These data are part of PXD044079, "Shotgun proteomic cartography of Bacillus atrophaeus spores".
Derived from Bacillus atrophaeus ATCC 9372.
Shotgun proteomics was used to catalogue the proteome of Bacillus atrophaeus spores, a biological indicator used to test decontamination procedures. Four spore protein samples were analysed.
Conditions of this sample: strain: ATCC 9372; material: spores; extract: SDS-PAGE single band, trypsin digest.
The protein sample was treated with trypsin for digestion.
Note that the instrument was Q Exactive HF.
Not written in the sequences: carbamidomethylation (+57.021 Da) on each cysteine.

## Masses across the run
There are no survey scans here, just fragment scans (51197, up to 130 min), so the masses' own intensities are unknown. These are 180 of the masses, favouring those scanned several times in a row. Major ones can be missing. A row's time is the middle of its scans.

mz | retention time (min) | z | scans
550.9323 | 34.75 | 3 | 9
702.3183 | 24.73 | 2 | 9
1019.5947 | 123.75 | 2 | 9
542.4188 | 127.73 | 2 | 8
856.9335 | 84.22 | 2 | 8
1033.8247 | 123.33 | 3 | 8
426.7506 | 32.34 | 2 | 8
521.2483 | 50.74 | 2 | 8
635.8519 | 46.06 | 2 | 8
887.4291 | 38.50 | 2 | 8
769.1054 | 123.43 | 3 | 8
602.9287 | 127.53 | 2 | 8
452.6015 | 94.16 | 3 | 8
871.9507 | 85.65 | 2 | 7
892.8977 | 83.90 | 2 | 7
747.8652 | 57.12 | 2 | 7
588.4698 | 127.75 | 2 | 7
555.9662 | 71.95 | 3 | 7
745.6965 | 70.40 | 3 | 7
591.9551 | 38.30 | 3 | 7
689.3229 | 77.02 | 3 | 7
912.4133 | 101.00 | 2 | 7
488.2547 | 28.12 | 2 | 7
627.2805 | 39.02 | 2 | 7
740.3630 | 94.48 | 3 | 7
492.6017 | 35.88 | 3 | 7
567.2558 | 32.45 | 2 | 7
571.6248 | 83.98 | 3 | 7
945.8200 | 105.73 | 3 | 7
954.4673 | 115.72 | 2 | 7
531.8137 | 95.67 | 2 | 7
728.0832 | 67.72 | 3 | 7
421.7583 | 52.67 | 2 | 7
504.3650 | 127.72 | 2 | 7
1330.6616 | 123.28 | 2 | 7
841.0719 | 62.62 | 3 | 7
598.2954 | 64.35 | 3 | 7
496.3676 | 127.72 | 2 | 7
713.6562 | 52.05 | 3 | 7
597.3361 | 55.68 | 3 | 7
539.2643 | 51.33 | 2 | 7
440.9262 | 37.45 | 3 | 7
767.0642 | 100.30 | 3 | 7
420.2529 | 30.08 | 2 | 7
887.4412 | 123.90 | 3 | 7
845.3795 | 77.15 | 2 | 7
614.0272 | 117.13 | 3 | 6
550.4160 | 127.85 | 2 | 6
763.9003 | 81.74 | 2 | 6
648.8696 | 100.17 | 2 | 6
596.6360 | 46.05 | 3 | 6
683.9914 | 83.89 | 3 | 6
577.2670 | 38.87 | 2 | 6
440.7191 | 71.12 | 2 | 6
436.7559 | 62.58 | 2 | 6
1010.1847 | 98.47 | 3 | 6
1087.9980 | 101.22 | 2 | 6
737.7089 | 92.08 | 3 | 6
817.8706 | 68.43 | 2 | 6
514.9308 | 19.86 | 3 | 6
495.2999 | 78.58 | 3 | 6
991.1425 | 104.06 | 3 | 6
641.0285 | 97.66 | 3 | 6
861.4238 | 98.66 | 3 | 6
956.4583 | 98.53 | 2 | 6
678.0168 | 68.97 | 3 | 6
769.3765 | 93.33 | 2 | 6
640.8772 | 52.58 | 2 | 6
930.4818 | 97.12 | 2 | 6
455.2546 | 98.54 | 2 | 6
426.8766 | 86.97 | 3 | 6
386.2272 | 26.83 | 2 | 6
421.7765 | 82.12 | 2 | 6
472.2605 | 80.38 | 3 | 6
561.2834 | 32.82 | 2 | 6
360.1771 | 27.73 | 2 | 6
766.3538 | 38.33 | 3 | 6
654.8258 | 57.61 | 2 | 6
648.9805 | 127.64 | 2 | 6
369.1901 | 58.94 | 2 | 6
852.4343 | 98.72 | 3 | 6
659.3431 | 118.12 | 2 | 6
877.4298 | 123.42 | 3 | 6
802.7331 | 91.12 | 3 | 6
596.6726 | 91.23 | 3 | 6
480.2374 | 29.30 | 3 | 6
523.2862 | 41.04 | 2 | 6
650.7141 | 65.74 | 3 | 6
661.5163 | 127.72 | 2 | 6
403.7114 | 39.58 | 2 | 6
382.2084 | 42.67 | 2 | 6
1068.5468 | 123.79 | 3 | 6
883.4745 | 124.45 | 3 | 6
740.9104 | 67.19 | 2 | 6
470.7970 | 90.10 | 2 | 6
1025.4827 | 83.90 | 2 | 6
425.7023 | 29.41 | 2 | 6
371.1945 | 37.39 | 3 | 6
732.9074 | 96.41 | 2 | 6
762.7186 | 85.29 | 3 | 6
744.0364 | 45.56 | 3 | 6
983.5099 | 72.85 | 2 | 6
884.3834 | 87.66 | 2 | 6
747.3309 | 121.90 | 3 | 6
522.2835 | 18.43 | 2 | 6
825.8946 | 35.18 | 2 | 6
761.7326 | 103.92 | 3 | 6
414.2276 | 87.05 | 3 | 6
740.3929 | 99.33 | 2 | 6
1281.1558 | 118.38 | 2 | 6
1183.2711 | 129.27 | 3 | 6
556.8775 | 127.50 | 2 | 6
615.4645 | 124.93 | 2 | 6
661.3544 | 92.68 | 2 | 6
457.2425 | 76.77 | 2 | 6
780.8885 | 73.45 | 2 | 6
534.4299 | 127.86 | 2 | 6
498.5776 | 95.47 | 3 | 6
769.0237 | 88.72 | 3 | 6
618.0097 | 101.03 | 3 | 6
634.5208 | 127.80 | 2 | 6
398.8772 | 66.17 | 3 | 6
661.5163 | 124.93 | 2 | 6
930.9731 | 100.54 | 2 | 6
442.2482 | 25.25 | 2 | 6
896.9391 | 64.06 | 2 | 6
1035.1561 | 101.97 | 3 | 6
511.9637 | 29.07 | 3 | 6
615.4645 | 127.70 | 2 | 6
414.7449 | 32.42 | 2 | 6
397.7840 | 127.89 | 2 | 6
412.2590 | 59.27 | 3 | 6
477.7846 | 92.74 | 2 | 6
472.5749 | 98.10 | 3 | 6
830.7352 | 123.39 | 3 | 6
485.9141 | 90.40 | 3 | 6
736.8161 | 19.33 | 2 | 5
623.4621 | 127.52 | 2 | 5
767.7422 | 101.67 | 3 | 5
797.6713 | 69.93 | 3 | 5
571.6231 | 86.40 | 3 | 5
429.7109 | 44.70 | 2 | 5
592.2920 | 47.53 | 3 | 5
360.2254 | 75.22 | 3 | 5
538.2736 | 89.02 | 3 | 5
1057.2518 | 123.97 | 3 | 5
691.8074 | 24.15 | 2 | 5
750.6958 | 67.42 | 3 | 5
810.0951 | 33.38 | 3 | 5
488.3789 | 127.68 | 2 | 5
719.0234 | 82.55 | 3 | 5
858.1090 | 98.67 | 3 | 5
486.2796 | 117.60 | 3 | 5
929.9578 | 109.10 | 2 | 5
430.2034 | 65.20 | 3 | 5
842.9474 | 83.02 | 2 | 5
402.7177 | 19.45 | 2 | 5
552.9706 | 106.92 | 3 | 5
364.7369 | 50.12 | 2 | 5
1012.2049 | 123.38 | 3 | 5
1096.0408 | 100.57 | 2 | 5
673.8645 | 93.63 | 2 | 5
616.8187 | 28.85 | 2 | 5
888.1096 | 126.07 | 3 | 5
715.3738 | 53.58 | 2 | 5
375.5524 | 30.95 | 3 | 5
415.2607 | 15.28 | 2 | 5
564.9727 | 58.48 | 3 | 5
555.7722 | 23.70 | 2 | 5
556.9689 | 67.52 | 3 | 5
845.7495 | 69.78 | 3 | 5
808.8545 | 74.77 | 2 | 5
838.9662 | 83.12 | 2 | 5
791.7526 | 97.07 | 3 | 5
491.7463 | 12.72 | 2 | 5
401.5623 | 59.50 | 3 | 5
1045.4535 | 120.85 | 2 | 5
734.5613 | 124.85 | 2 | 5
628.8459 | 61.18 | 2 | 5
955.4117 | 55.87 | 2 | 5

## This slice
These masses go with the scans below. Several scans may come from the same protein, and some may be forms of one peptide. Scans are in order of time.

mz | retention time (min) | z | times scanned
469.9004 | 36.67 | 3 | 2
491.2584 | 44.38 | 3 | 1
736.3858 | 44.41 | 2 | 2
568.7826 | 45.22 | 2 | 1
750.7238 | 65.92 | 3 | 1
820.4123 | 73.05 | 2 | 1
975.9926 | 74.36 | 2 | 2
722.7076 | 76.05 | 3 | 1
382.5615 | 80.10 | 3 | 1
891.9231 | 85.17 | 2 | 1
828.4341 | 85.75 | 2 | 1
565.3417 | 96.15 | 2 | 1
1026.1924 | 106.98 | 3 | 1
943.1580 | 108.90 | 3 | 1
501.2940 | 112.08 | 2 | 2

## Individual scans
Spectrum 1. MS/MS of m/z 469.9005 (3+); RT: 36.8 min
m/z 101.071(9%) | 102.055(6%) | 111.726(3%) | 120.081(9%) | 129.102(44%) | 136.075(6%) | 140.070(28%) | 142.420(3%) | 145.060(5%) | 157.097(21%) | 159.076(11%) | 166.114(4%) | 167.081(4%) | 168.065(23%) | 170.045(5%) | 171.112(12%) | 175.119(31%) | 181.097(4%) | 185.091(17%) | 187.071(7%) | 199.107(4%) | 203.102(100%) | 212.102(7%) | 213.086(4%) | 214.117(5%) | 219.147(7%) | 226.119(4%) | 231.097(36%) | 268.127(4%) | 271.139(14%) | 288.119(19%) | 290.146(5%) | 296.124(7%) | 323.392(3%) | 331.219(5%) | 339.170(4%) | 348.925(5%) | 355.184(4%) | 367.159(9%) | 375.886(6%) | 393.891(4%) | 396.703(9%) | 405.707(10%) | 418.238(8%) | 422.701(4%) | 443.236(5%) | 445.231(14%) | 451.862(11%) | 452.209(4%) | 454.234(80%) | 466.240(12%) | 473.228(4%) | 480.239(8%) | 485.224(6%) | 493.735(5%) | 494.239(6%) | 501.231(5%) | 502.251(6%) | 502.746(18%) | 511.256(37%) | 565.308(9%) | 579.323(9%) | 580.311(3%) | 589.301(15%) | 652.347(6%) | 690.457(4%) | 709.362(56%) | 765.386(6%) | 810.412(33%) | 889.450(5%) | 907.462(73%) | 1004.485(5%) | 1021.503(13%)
Peaks accounted for: 175.119 y1 +R, 290.146 y2 +D, 418.238 y3 +K, 565.308 y4 +F, 709.362 y6 +GS, 355.184 y6 2+, 810.412 y7 +T, 405.707 y7 2+, 907.462 y8 +P, 454.234 y8 2+, 1021.503 y9 +N, 511.256 y9 2+, 589.301 y11 2+ +GV, 231.097 b2 +TE, 288.119 b3 +G, 501.231 b5 +VN, 396.703 y7-H2O 2+, 889.450 y8-H2O, 445.231 y8-H2O 2+, 1004.485 y9-NH3, 502.251 y9-H2O 2+, 502.746 y9-NH3 2+, 213.086 b2-H2O, 203.102 a2, 129.102 internal GV-CO, 145.060 internal GS, 157.097 internal GV, 159.076 internal TG, 171.112 internal PT-CO, 181.097 internal PT-H2O, 187.071 internal EG, 199.107 internal PT, 212.102 internal NP, 214.117 internal VN, 271.139 internal GVN, 102.055 E immonium, 120.081 F immonium
Interpretation: TEGVNPTGSFKDR
How sure: high

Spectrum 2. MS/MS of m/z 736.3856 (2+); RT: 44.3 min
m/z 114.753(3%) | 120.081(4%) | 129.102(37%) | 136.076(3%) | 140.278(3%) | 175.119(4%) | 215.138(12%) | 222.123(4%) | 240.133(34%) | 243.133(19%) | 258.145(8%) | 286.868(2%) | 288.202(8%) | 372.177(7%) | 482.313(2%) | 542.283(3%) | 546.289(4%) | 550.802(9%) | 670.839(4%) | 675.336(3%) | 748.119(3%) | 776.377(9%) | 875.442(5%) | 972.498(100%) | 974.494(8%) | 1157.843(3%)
Peaks accounted for: 175.119 y1 +R, 288.202 y2 +L, 546.289 y4 +EE, 675.336 y5 +E, 776.377 y6 +T, 875.442 y7 +V, 972.498 y8 +P, 550.802 y9 2+ +K, 243.133 b2 +LE, 372.177 b3 +E, 542.283 y9-NH3 2+, 670.839 y11-H2O 2+, 215.138 a2, 240.133 internal EK-H2O, 258.145 internal EK
Interpretation: LEEKPVTEEELR
How sure: high

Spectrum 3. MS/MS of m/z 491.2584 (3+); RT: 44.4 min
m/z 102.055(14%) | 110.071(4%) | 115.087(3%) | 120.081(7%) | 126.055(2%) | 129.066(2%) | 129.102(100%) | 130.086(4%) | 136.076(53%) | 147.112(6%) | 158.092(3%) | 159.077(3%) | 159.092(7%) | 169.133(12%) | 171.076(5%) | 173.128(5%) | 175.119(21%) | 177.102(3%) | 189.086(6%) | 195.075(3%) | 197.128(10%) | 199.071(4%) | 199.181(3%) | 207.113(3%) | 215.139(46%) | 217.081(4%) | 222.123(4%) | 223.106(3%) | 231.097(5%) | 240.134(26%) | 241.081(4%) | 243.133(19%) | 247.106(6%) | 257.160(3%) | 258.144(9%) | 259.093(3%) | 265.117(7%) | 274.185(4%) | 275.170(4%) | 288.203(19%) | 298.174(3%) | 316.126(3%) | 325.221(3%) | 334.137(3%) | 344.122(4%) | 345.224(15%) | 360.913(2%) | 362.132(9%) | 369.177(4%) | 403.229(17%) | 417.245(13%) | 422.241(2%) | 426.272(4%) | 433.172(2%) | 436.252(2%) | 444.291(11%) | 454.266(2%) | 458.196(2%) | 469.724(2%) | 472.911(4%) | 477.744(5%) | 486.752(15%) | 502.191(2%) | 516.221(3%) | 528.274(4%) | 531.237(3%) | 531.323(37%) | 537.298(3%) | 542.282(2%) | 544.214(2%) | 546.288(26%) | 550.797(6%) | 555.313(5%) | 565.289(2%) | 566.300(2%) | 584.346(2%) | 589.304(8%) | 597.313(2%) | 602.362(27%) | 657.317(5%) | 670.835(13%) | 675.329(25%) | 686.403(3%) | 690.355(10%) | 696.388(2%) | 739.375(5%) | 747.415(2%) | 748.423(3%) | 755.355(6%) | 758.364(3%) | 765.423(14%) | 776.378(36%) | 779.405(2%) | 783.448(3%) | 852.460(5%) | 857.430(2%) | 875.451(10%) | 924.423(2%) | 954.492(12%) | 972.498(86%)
The same neutral mass as scan 2, at another charge and at about the same time. Recurring here: that scan's y1, y2, y4, y5, y6, y7, y8 and y9 2+.
Peaks accounted for: 175.119 y1 +R, 288.203 y2 +L, 417.245 y3 +E, 546.288 y4 +E, 675.329 y5 +E, 776.378 y6 +T, 875.451 y7 +V, 972.498 y8 +P, 486.752 y8 2+, 550.797 y9 2+ +K, 243.133 b2 +LE, 696.388 b6, 158.092 y1-NH3, 528.274 y4-H2O, 657.317 y5-H2O, 758.364 y6-H2O, 857.430 y7-H2O, 954.492 y8-H2O, 477.744 y8-H2O 2+, 542.282 y9-NH3 2+, 670.835 y11-H2O 2+, 215.139 a2, 298.174 internal PVT, 325.221 internal KPV, 426.272 internal KPVT, 454.266 internal EKPV, 102.055 E immonium
Interpretation: LEEKPVTEEELR
How sure: high

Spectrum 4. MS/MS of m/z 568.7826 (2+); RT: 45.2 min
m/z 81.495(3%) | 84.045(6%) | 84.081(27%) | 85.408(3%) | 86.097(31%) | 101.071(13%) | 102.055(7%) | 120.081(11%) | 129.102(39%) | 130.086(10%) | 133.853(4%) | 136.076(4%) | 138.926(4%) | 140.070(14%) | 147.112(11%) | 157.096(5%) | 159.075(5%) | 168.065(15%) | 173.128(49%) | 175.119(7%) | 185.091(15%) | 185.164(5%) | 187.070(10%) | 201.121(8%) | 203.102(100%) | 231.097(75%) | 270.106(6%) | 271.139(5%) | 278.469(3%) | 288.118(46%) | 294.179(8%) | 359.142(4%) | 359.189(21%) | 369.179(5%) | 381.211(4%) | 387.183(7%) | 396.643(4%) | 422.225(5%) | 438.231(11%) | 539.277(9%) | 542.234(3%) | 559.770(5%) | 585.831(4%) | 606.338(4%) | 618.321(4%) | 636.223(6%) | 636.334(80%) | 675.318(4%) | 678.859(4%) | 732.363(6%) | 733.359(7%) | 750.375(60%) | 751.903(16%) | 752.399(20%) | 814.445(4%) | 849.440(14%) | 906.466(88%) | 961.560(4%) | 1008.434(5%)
Against scan 1, this peptide measures about 271.13 Da lighter. The peaks in common include scan 1's b2 and b3. Moved by the same mass: scan 1's y3 to 147.112 (y1 here), y4 to 294.179 (y2 here), y6 to 438.231 (y4 here), y7 to 539.277 (y5 here), y8 to 636.334 (y6 here).
Peaks accounted for: 147.112 y1 +K, 294.179 y2 +F, 381.211 y3 +S, 438.231 y4 +G, 539.277 y5 +T, 636.334 y6 +P, 750.375 y7 +N, 849.440 y8 +V, 906.466 y9 +G, 231.097 b2 +TE, 288.118 b3 +G, 387.183 b4 +V, 129.102 y1-H2O, 130.086 y1-NH3, 618.321 y6-H2O, 732.363 y7-H2O, 733.359 y7-NH3, 270.106 b3-H2O, 369.179 b4-H2O, 203.102 a2, 359.189 a4, 559.770 prec-H2O 2+, 157.096 internal GV, 159.075 internal TG, 187.070 internal EG, 271.139 internal GVN, 84.045 E-H2O immonium, 84.081 K-NH3 immonium, 102.055 E immonium, 120.081 F immonium
Interpretation: TEGVNPTGSFK
How sure: high

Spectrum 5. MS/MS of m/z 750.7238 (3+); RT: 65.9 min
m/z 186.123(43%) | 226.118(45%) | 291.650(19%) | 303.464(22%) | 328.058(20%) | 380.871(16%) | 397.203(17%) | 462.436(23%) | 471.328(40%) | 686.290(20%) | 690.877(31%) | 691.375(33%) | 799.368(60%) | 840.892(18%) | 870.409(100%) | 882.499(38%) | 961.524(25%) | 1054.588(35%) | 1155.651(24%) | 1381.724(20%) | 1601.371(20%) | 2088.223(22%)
Peaks accounted for: 471.328 y4, 882.499 y7 +YTF, 1054.588 y9 +TA, 1155.651 y10 +T, 690.877 y12 2+ +PQ, 686.290 b6, 799.368 b7 +L, 870.409 b8 +A, 226.118 internal PQ, 691.375 y12 2+ M+1
Interpretation: HQYEAGLAPQTTAYTFPVKK
How sure: fairly high

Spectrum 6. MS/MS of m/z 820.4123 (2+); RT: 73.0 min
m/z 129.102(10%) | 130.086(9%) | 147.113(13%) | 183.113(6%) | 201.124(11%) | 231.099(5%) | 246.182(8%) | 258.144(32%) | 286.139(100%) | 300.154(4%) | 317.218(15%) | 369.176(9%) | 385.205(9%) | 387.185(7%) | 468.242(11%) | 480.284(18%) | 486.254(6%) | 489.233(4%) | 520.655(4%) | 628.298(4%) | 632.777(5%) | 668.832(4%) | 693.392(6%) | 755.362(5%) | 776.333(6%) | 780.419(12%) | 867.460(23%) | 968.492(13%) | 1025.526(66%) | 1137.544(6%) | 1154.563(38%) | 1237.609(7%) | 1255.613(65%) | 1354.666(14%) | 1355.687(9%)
Peaks accounted for: 147.113 y1 +K, 246.182 y2 +V, 317.218 y3 +A, 480.284 y4 +Y, 693.392 y6 +NV, 780.419 y7 +S, 867.460 y8 +S, 968.492 y9 +T, 1025.526 y10 +G, 1154.563 y11 +E, 1255.613 y12 +T, 1354.666 y13 +V, 286.139 b3 +DGI, 385.205 b4 +V, 486.254 b5 +T, 129.102 y1-H2O, 130.086 y1-NH3, 1137.544 y11-NH3, 1237.609 y12-H2O, 668.832 y13-H2O 2+, 468.242 b5-H2O, 755.362 b8-H2O, 258.144 a3, 183.113 internal VT-H2O, 201.124 internal VT, 231.099 internal TE, 387.185 internal VTEG
Interpretation: DGIVTEGTSSNVYAVK
How sure: high

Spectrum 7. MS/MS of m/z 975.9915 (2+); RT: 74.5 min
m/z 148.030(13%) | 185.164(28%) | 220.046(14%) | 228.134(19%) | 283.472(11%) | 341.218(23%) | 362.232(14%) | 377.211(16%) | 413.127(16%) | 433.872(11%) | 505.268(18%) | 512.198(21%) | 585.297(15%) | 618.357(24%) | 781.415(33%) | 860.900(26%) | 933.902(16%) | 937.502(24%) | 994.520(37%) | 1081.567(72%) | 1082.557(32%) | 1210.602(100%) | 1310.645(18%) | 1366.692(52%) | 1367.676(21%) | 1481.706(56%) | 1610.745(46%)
Peaks accounted for: 377.211 y3 +TTR, 505.268 y4 +Q, 618.357 y5 +I, 781.415 y6 +Y, 937.502 y8 +GV, 994.520 y9 +G, 1081.567 y10 +S, 1210.602 y11 +E, 1366.692 y13 +GV, 1481.706 y14 +N(+0.98), 1610.745 y15 +E, 341.218 b3 +LVQ, 585.297 b5 +EN(+0.98), 860.900 y16-H2O 2+, 185.164 a2, 228.134 internal VQ
Interpretation: LVQEN(+0.98)GVESGGVYIQTTR
How sure: fairly high

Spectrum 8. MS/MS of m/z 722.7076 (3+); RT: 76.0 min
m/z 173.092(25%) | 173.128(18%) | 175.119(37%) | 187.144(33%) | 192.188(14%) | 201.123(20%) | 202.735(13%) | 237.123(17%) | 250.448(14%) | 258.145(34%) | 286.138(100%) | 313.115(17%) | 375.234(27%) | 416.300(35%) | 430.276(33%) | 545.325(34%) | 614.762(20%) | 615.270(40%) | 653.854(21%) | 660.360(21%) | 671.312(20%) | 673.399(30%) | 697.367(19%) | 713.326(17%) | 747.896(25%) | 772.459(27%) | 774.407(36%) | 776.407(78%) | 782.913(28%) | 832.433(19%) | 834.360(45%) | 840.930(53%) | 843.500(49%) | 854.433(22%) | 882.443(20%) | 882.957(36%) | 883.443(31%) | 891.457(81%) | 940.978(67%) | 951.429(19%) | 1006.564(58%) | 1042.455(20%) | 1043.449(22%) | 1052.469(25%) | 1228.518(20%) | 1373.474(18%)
Against scan 6, the neutral mass is about 526.29 Da heavier. The peaks in common include scan 6's b3. Shifted by that mass: that scan's y1 to 673.399 (y6 here), y2 to 772.459 (y7 here), y3 to 843.500 (y8 here), y4 to 1006.564 (y9 here).
Peaks accounted for: 175.119 y1 +R, 430.276 y4 +GVV, 673.399 y6 +KD, 772.459 y7 +V, 843.500 y8 +A, 1006.564 y9 +Y, 653.854 y12 2+ +SNV, 697.367 y13 2+ +S, 747.896 y14 2+ +T, 776.407 y15 2+ +G, 840.930 y16 2+ +E, 891.457 y17 2+ +T, 940.978 y18 2+ +V, 286.138 b3 +DGI, 882.443 y17-H2O 2+, 882.957 y17-NH3 2+, 1043.449 b11-H2O, 258.145 a3, 173.128 internal VT-CO, 201.123 internal VT
Interpretation: DGIVTEGTSSNVYAVKDGVVR
How sure: high

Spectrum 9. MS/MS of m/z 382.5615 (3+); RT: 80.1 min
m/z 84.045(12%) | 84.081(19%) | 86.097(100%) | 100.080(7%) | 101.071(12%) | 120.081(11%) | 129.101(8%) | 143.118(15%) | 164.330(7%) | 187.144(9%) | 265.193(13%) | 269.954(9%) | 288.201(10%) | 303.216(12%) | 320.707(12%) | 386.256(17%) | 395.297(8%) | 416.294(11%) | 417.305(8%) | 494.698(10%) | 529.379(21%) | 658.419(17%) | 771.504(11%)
Peaks accounted for: 303.216 y2 +RK, 416.294 y3 +I, 529.379 y4 +L, 265.193 y4 2+, 658.419 y5 +E, 771.504 y6 +L, 386.256 y6 2+, 129.101 y1-H2O, 320.707 y5-H2O 2+, 84.045 E-H2O immonium, 84.081 K-NH3 immonium, 86.097 L/I immonium
Interpretation: M(+15.99)NILELIRK
How sure: high

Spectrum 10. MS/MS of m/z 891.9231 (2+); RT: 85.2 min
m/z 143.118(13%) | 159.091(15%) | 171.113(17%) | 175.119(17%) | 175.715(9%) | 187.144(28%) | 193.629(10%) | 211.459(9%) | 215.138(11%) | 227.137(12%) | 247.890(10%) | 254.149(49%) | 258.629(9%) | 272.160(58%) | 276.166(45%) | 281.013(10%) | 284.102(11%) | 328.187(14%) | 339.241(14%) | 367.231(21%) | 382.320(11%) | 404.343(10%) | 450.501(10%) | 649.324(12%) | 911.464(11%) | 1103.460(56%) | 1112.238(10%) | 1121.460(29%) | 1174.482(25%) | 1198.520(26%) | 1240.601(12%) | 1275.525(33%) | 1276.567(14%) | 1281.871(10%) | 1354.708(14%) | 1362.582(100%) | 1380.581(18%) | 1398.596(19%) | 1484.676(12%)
Peaks accounted for: nothing assigned
Interpretation: unidentified

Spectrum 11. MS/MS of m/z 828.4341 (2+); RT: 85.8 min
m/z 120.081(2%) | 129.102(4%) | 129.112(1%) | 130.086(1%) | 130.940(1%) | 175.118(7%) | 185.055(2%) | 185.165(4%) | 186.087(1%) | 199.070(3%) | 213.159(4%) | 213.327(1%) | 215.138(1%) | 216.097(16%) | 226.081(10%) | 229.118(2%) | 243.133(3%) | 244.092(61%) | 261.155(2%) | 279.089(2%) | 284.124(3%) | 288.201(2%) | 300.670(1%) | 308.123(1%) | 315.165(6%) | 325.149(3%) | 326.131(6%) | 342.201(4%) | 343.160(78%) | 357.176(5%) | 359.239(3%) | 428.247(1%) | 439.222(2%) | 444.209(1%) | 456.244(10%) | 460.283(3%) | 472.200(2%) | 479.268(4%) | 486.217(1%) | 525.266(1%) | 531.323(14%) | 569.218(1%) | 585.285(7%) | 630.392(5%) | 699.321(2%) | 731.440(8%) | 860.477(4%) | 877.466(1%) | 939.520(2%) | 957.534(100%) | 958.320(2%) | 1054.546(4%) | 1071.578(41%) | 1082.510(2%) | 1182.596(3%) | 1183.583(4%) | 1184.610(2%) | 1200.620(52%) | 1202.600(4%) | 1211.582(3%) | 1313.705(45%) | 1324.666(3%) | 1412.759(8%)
Peaks accounted for: 175.118 y1 +R, 288.201 y2 +I, 359.239 y3 +A, 460.283 y4 +T, 531.323 y5 +A, 630.392 y6 +V, 731.440 y7 +T, 860.477 y8 +E, 957.534 y9 +P, 479.268 y9 2+, 1071.578 y10 +N, 1200.620 y11 +E, 1313.705 y12 +I, 1412.759 y13 +V, 244.092 b2 +NE, 343.160 b3 +V, 456.244 b4 +I, 585.285 b5 +E, 699.321 b6 +N, 939.520 y9-H2O, 1054.546 y10-NH3, 1182.596 y11-H2O, 1183.583 y11-NH3, 226.081 b2-H2O, 325.149 b3-H2O, 326.131 b3-NH3, 439.222 b4-NH3, 216.097 a2, 315.165 a3, 428.247 a4, 185.165 internal VI-CO, 213.159 internal VI, 215.138 internal IE-CO, 229.118 internal EV, 243.133 internal IE, 342.201 internal EVI, 357.176 internal IEN, 129.112 R immonium
Interpretation: NEVIENPETVATAIR
How sure: high

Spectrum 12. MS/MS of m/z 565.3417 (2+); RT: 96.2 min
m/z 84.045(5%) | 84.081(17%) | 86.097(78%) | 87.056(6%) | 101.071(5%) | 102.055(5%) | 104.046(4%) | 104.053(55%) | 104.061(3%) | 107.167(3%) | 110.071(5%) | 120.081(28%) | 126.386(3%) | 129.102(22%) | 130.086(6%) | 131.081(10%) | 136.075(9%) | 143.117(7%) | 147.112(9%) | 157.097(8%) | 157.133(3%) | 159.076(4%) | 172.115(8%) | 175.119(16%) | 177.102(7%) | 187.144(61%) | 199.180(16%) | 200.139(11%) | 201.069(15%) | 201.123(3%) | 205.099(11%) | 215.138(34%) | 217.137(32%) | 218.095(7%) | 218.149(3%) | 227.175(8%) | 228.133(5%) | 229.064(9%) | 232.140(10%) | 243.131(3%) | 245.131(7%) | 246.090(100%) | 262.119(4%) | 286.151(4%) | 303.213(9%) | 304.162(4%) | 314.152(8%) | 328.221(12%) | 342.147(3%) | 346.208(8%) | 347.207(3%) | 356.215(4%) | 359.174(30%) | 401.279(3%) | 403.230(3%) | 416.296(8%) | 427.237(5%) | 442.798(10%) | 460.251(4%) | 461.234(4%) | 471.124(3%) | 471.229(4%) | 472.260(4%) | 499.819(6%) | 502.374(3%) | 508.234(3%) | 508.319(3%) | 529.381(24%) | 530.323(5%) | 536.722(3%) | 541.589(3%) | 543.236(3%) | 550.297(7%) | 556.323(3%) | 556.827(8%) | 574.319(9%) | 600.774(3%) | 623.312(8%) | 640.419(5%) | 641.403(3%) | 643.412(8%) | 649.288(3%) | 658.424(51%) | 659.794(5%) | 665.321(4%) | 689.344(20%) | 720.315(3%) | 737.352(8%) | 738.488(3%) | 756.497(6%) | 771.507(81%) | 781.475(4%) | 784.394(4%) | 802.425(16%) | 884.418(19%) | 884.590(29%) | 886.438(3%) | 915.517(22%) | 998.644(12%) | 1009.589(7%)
Compared with scan 9, the neutral mass is about 15.99 Da lighter. Shared peaks include that scan's y2, y3, y4, y5 and y6.
Peaks accounted for: 147.112 y1 +K, 303.213 y2 +R, 416.296 y3 +I, 529.381 y4 +L, 658.424 y5 +E, 771.507 y6 +L, 884.590 y7 +I, 442.798 y7 2+, 499.819 y8 2+ +N, 246.090 b2 +MN, 359.174 b3 +I, 472.260 b4 +L, 129.102 y1-H2O, 130.086 y1-NH3, 640.419 y5-H2O, 641.403 y5-NH3, 229.064 b2-NH3, 342.147 b3-NH3, 218.095 a2, 556.827 prec-NH3 2+, 199.180 internal IL-CO, 200.139 internal NI-CO, 227.175 internal IL, 228.133 internal NI, 243.131 internal LE, 356.215 internal ILE, 84.045 E-H2O immonium, 84.081 K-NH3 immonium, 86.097 L/I immonium, 87.056 N immonium, 102.055 E immonium, 104.053 M immonium
Interpretation: MNILELIRK
How sure: high
Likely interfering peptide: TLLIDLDGAAK/2 at m/z 565.33, with 215.138 b2, 218.149 y2, 328.221 b3, 346.208 y4, 461.234 y5, 574.319 y6, 689.344 y7, 802.425 y8, 915.517 y9

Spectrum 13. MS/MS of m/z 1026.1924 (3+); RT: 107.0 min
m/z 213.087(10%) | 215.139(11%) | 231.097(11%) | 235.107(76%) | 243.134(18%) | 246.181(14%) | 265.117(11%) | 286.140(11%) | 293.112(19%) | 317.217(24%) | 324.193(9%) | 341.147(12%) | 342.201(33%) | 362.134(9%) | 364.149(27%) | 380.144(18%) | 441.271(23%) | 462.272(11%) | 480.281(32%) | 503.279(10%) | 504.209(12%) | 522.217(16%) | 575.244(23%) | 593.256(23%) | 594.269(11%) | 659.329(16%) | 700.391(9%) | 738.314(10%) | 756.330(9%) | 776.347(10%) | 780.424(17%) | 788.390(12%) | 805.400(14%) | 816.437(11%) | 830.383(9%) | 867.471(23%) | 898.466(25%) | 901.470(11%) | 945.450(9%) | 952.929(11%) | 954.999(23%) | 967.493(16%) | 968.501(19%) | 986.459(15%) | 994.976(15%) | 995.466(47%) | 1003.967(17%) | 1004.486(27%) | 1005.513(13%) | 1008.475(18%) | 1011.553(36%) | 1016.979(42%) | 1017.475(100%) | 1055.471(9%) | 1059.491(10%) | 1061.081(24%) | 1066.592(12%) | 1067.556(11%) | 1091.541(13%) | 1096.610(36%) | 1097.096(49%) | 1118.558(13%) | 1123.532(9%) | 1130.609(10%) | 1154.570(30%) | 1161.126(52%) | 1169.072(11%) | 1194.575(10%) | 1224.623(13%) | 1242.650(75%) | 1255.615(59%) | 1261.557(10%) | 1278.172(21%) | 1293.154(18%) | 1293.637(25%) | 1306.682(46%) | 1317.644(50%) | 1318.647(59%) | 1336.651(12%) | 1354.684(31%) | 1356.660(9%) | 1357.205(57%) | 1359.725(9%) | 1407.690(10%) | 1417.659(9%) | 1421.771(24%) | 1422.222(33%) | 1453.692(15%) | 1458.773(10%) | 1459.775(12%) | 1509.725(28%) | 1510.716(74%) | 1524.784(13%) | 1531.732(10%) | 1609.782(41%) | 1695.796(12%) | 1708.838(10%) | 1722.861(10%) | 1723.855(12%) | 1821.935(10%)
Relative to scan 6, this peptide measures about 1436.75 Da heavier. Recurring here: that scan's y2, y3, y4, y7, y9, y11, y12 and y13. Shifted by that mass: scan 6's b3 to 1722.861 (b16 here), b4 to 1821.935 (b17 here).
Peaks accounted for: 246.181 y2 +VK, 317.217 y3 +A, 480.281 y4 +Y, 780.424 y7 +SNV, 968.501 y9 +TS, 1154.570 y11 +EG, 1255.615 y12 +T, 1354.684 y13 +V, 1524.784 y15 +GI, 898.466 y17 2+ +RD, 954.999 y18 2+ +I, 1011.553 y19 2+ +L, 1061.081 y20 2+ +V, 1096.610 y21 2+ +A, 1161.126 y22 2+ +E, 1242.650 y23 2+ +Y, 1278.172 y24 2+ +A, 1306.682 y25 2+ +G, 1357.205 y26 2+ +T, 235.107 b2 +AY, 364.149 b3 +E, 522.217 b5 +TG, 593.256 b6 +A, 1055.471 b10, 1609.782 b15, 805.400 b15 2+, 1722.861 b16 +I, 1821.935 b17 +V, 462.272 y4-H2O, 504.209 b5-H2O, 575.244 b6-H2O, 738.314 b7-H2O, 1407.690 b27-NH3 2+, 213.087 internal ET-H2O, 231.097 internal ET, 265.117 internal YE-CO, 286.140 internal DGI, 293.112 internal YE, 1723.855 b16 M+1
Interpretation: AYETGAYEAVLIRDGIVTEGTSSNVYAVK
How sure: high

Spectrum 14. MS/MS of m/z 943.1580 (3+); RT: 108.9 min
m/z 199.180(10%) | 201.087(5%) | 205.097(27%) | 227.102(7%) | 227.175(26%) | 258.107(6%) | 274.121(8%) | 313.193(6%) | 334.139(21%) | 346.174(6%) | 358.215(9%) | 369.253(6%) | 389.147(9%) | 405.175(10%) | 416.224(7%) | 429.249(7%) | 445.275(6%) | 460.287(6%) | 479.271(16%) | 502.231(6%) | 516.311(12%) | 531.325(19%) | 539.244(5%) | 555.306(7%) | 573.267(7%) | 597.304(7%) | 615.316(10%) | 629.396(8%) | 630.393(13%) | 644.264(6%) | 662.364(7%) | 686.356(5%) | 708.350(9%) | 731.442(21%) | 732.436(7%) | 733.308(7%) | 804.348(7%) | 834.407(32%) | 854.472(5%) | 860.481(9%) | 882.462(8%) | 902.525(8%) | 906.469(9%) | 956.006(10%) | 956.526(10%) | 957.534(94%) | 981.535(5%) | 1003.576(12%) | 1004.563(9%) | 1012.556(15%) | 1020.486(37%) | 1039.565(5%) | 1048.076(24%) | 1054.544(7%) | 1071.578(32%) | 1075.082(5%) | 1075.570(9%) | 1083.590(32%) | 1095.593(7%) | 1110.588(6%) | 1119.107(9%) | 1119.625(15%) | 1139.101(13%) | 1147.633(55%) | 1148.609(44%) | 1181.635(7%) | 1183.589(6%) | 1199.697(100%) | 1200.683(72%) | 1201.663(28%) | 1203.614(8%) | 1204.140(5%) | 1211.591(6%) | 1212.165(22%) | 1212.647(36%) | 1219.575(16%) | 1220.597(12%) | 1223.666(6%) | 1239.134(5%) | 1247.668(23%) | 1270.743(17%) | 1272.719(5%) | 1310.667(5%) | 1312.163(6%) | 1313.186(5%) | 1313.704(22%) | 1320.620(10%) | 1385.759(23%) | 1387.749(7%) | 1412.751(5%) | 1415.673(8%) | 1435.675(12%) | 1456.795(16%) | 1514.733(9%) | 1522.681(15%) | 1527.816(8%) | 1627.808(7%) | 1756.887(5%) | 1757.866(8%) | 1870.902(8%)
Compared with scan 11, this peptide measures about 1171.60 Da heavier. Recurring here: scan 11's y6, y7, y8, y9, y9 2+, y10, y12 and y13. Moved by the same mass: scan 11's b2 to 1415.673 (b14 here), b3 to 1514.733 (b15 here), b5 to 1756.887 (b17 here), b6 to 1870.902 (b18 here).
Peaks accounted for: 460.287 y4, 531.325 y5 +A, 630.393 y6 +V, 731.442 y7 +T, 860.481 y8 +E, 957.534 y9 +P, 479.271 y9 2+, 1071.578 y10 +N, 1313.704 y12 +IE, 1412.751 y13 +V, 906.469 y16 2+ +RNE, 956.006 y17 2+ +V, 1012.556 y18 2+ +I, 1048.076 y19 2+ +A, 1083.590 y20 2+ +A, 1119.107 y21 2+ +A, 1147.633 y22 2+ +G, 1212.165 y23 2+ +E, 1247.668 y24 2+ +A, 1312.163 y25 2+ +E, 205.097 b2 +GF, 334.139 b3 +E, 405.175 b4 +A, 733.308 b8, 804.348 b9 +A, 1415.673 b14, 708.350 b14 2+, 1514.733 b15 +V, 1756.887 b17 +IE, 1870.902 b18 +N, 1054.544 y10-NH3, 1183.589 y11-NH3, 1039.565 y19-NH3 2+, 1075.082 y20-NH3 2+, 1110.588 y21-NH3 2+, 1139.101 y22-NH3 2+, 1203.614 y23-NH3 2+, 1239.134 y24-NH3 2+, 644.264 b7-H2O, 201.087 internal EA, 227.102 internal PE, 258.107 internal AEG
Interpretation: GFEAEGAAAIVRNEVIENPETVATAIR
How sure: high

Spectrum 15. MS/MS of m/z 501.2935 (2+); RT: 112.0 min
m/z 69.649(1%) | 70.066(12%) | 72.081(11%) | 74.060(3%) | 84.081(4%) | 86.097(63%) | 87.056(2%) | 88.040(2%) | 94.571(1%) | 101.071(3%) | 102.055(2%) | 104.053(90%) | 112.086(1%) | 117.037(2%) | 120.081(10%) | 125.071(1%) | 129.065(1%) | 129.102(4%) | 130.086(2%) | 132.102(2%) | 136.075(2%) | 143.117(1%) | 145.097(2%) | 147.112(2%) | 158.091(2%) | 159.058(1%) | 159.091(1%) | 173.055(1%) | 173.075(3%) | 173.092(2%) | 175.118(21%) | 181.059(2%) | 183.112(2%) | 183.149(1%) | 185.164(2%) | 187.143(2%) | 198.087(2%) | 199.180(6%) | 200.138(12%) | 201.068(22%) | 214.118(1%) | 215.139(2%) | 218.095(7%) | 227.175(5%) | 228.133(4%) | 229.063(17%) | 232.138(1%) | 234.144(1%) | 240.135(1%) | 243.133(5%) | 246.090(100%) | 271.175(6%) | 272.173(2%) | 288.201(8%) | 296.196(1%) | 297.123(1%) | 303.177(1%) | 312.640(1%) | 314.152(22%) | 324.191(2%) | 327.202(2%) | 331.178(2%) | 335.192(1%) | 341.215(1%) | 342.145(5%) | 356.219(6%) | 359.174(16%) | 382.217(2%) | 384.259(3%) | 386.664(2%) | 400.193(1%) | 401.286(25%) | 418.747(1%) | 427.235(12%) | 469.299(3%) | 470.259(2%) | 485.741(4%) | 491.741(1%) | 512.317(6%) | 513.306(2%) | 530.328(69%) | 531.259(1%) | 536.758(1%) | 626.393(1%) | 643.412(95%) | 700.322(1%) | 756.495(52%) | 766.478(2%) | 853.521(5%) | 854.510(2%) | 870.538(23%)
Compared with scan 12, this peptide measures about 128.10 Da lighter. Shared peaks include scan 12's b2 and b3. Shifted by that mass: scan 12's y2 to 175.118 (y1 here), y3 to 288.201 (y2 here), y4 to 401.286 (y3 here), y5 to 530.328 (y4 here), y6 to 643.412 (y5 here).
Peaks accounted for: 175.118 y1 +R, 288.201 y2 +I, 401.286 y3 +L, 530.328 y4 +E, 643.412 y5 +L, 756.495 y6 +I, 870.538 y7 +N, 246.090 b2 +MN, 359.174 b3 +I, 158.091 y1-NH3, 271.175 y2-NH3, 384.259 y3-NH3, 512.317 y4-H2O, 513.306 y4-NH3, 229.063 b2-NH3, 342.145 b3-NH3, 218.095 a2, 331.178 a3, 199.180 internal IL-CO, 200.138 internal NI-CO, 215.139 internal LE-CO, 227.175 internal IL, 228.133 internal NI, 243.133 internal LE, 341.215 internal NIL, 356.219 internal ILE, 469.299 internal ILEL, 470.259 internal NILE, 86.097 L/I immonium, 87.056 N immonium, 102.055 E immonium, 104.053 M immonium, 112.086 R-NH3 immonium
Interpretation: MNILELIR
How sure: high

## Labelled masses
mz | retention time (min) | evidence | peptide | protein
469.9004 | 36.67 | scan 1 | TEGVNPTGSFKDR | Threonine synthase (A0ABN3ZDR2)
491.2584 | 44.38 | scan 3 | LEEKPVTEEELR | D-alanine aminotransferase (A0ABN3Z7J8)
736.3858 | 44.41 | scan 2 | LEEKPVTEEELR | D-alanine aminotransferase (A0ABN3Z7J8)
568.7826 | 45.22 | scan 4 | TEGVNPTGSFK | Threonine synthase (A0ABN3ZDR2)
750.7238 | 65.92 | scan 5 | HQYEAGLAPQTTAYTFPVKK | D-alanine aminotransferase (A0ABN3Z7J8)
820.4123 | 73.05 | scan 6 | DGIVTEGTSSNVYAVK | D-alanine aminotransferase (A0ABN3Z7J8)
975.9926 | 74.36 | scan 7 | LVQEN(+0.98)GVESGGVYIQTTR | D-alanine aminotransferase (A0ABN3Z7J8)
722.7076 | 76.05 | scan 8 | DGIVTEGTSSNVYAVKDGVVR | D-alanine aminotransferase (A0ABN3Z7J8)
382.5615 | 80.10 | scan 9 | M(+15.99)NILELIRK | D-alanine aminotransferase (A0ABN3Z7J8)
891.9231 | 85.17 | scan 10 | unknown | -
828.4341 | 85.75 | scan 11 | NEVIENPETVATAIR | Threonine synthase (A0ABN3ZDR2)
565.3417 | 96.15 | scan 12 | MNILELIRK | D-alanine aminotransferase (A0ABN3Z7J8)
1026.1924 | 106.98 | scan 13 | AYETGAYEAVLIRDGIVTEGTSSNVYAVK | D-alanine aminotransferase (A0ABN3Z7J8)
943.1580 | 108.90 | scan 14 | GFEAEGAAAIVRNEVIENPETVATAIR | Threonine synthase (A0ABN3ZDR2)
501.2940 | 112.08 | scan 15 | MNILELIR | D-alanine aminotransferase (A0ABN3Z7J8)

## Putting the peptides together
- Scans 1, 4, 11 and 14: 4 peptides of Threonine synthase (BATR1942_13950, A0ABN3ZDR2). These scans cover residues 49-61 and 213-239 of its 352 residues.
- Scans 2, 3, 5, 6, 7, 8, 9, 12, 13 and 15: 8 peptides of D-alanine aminotransferase (BATR1942_02460, A0ABN3Z7J8). These scans cover residues 76-93, 100-119, 158-191, 206-214 and 219-230 of its 284 residues.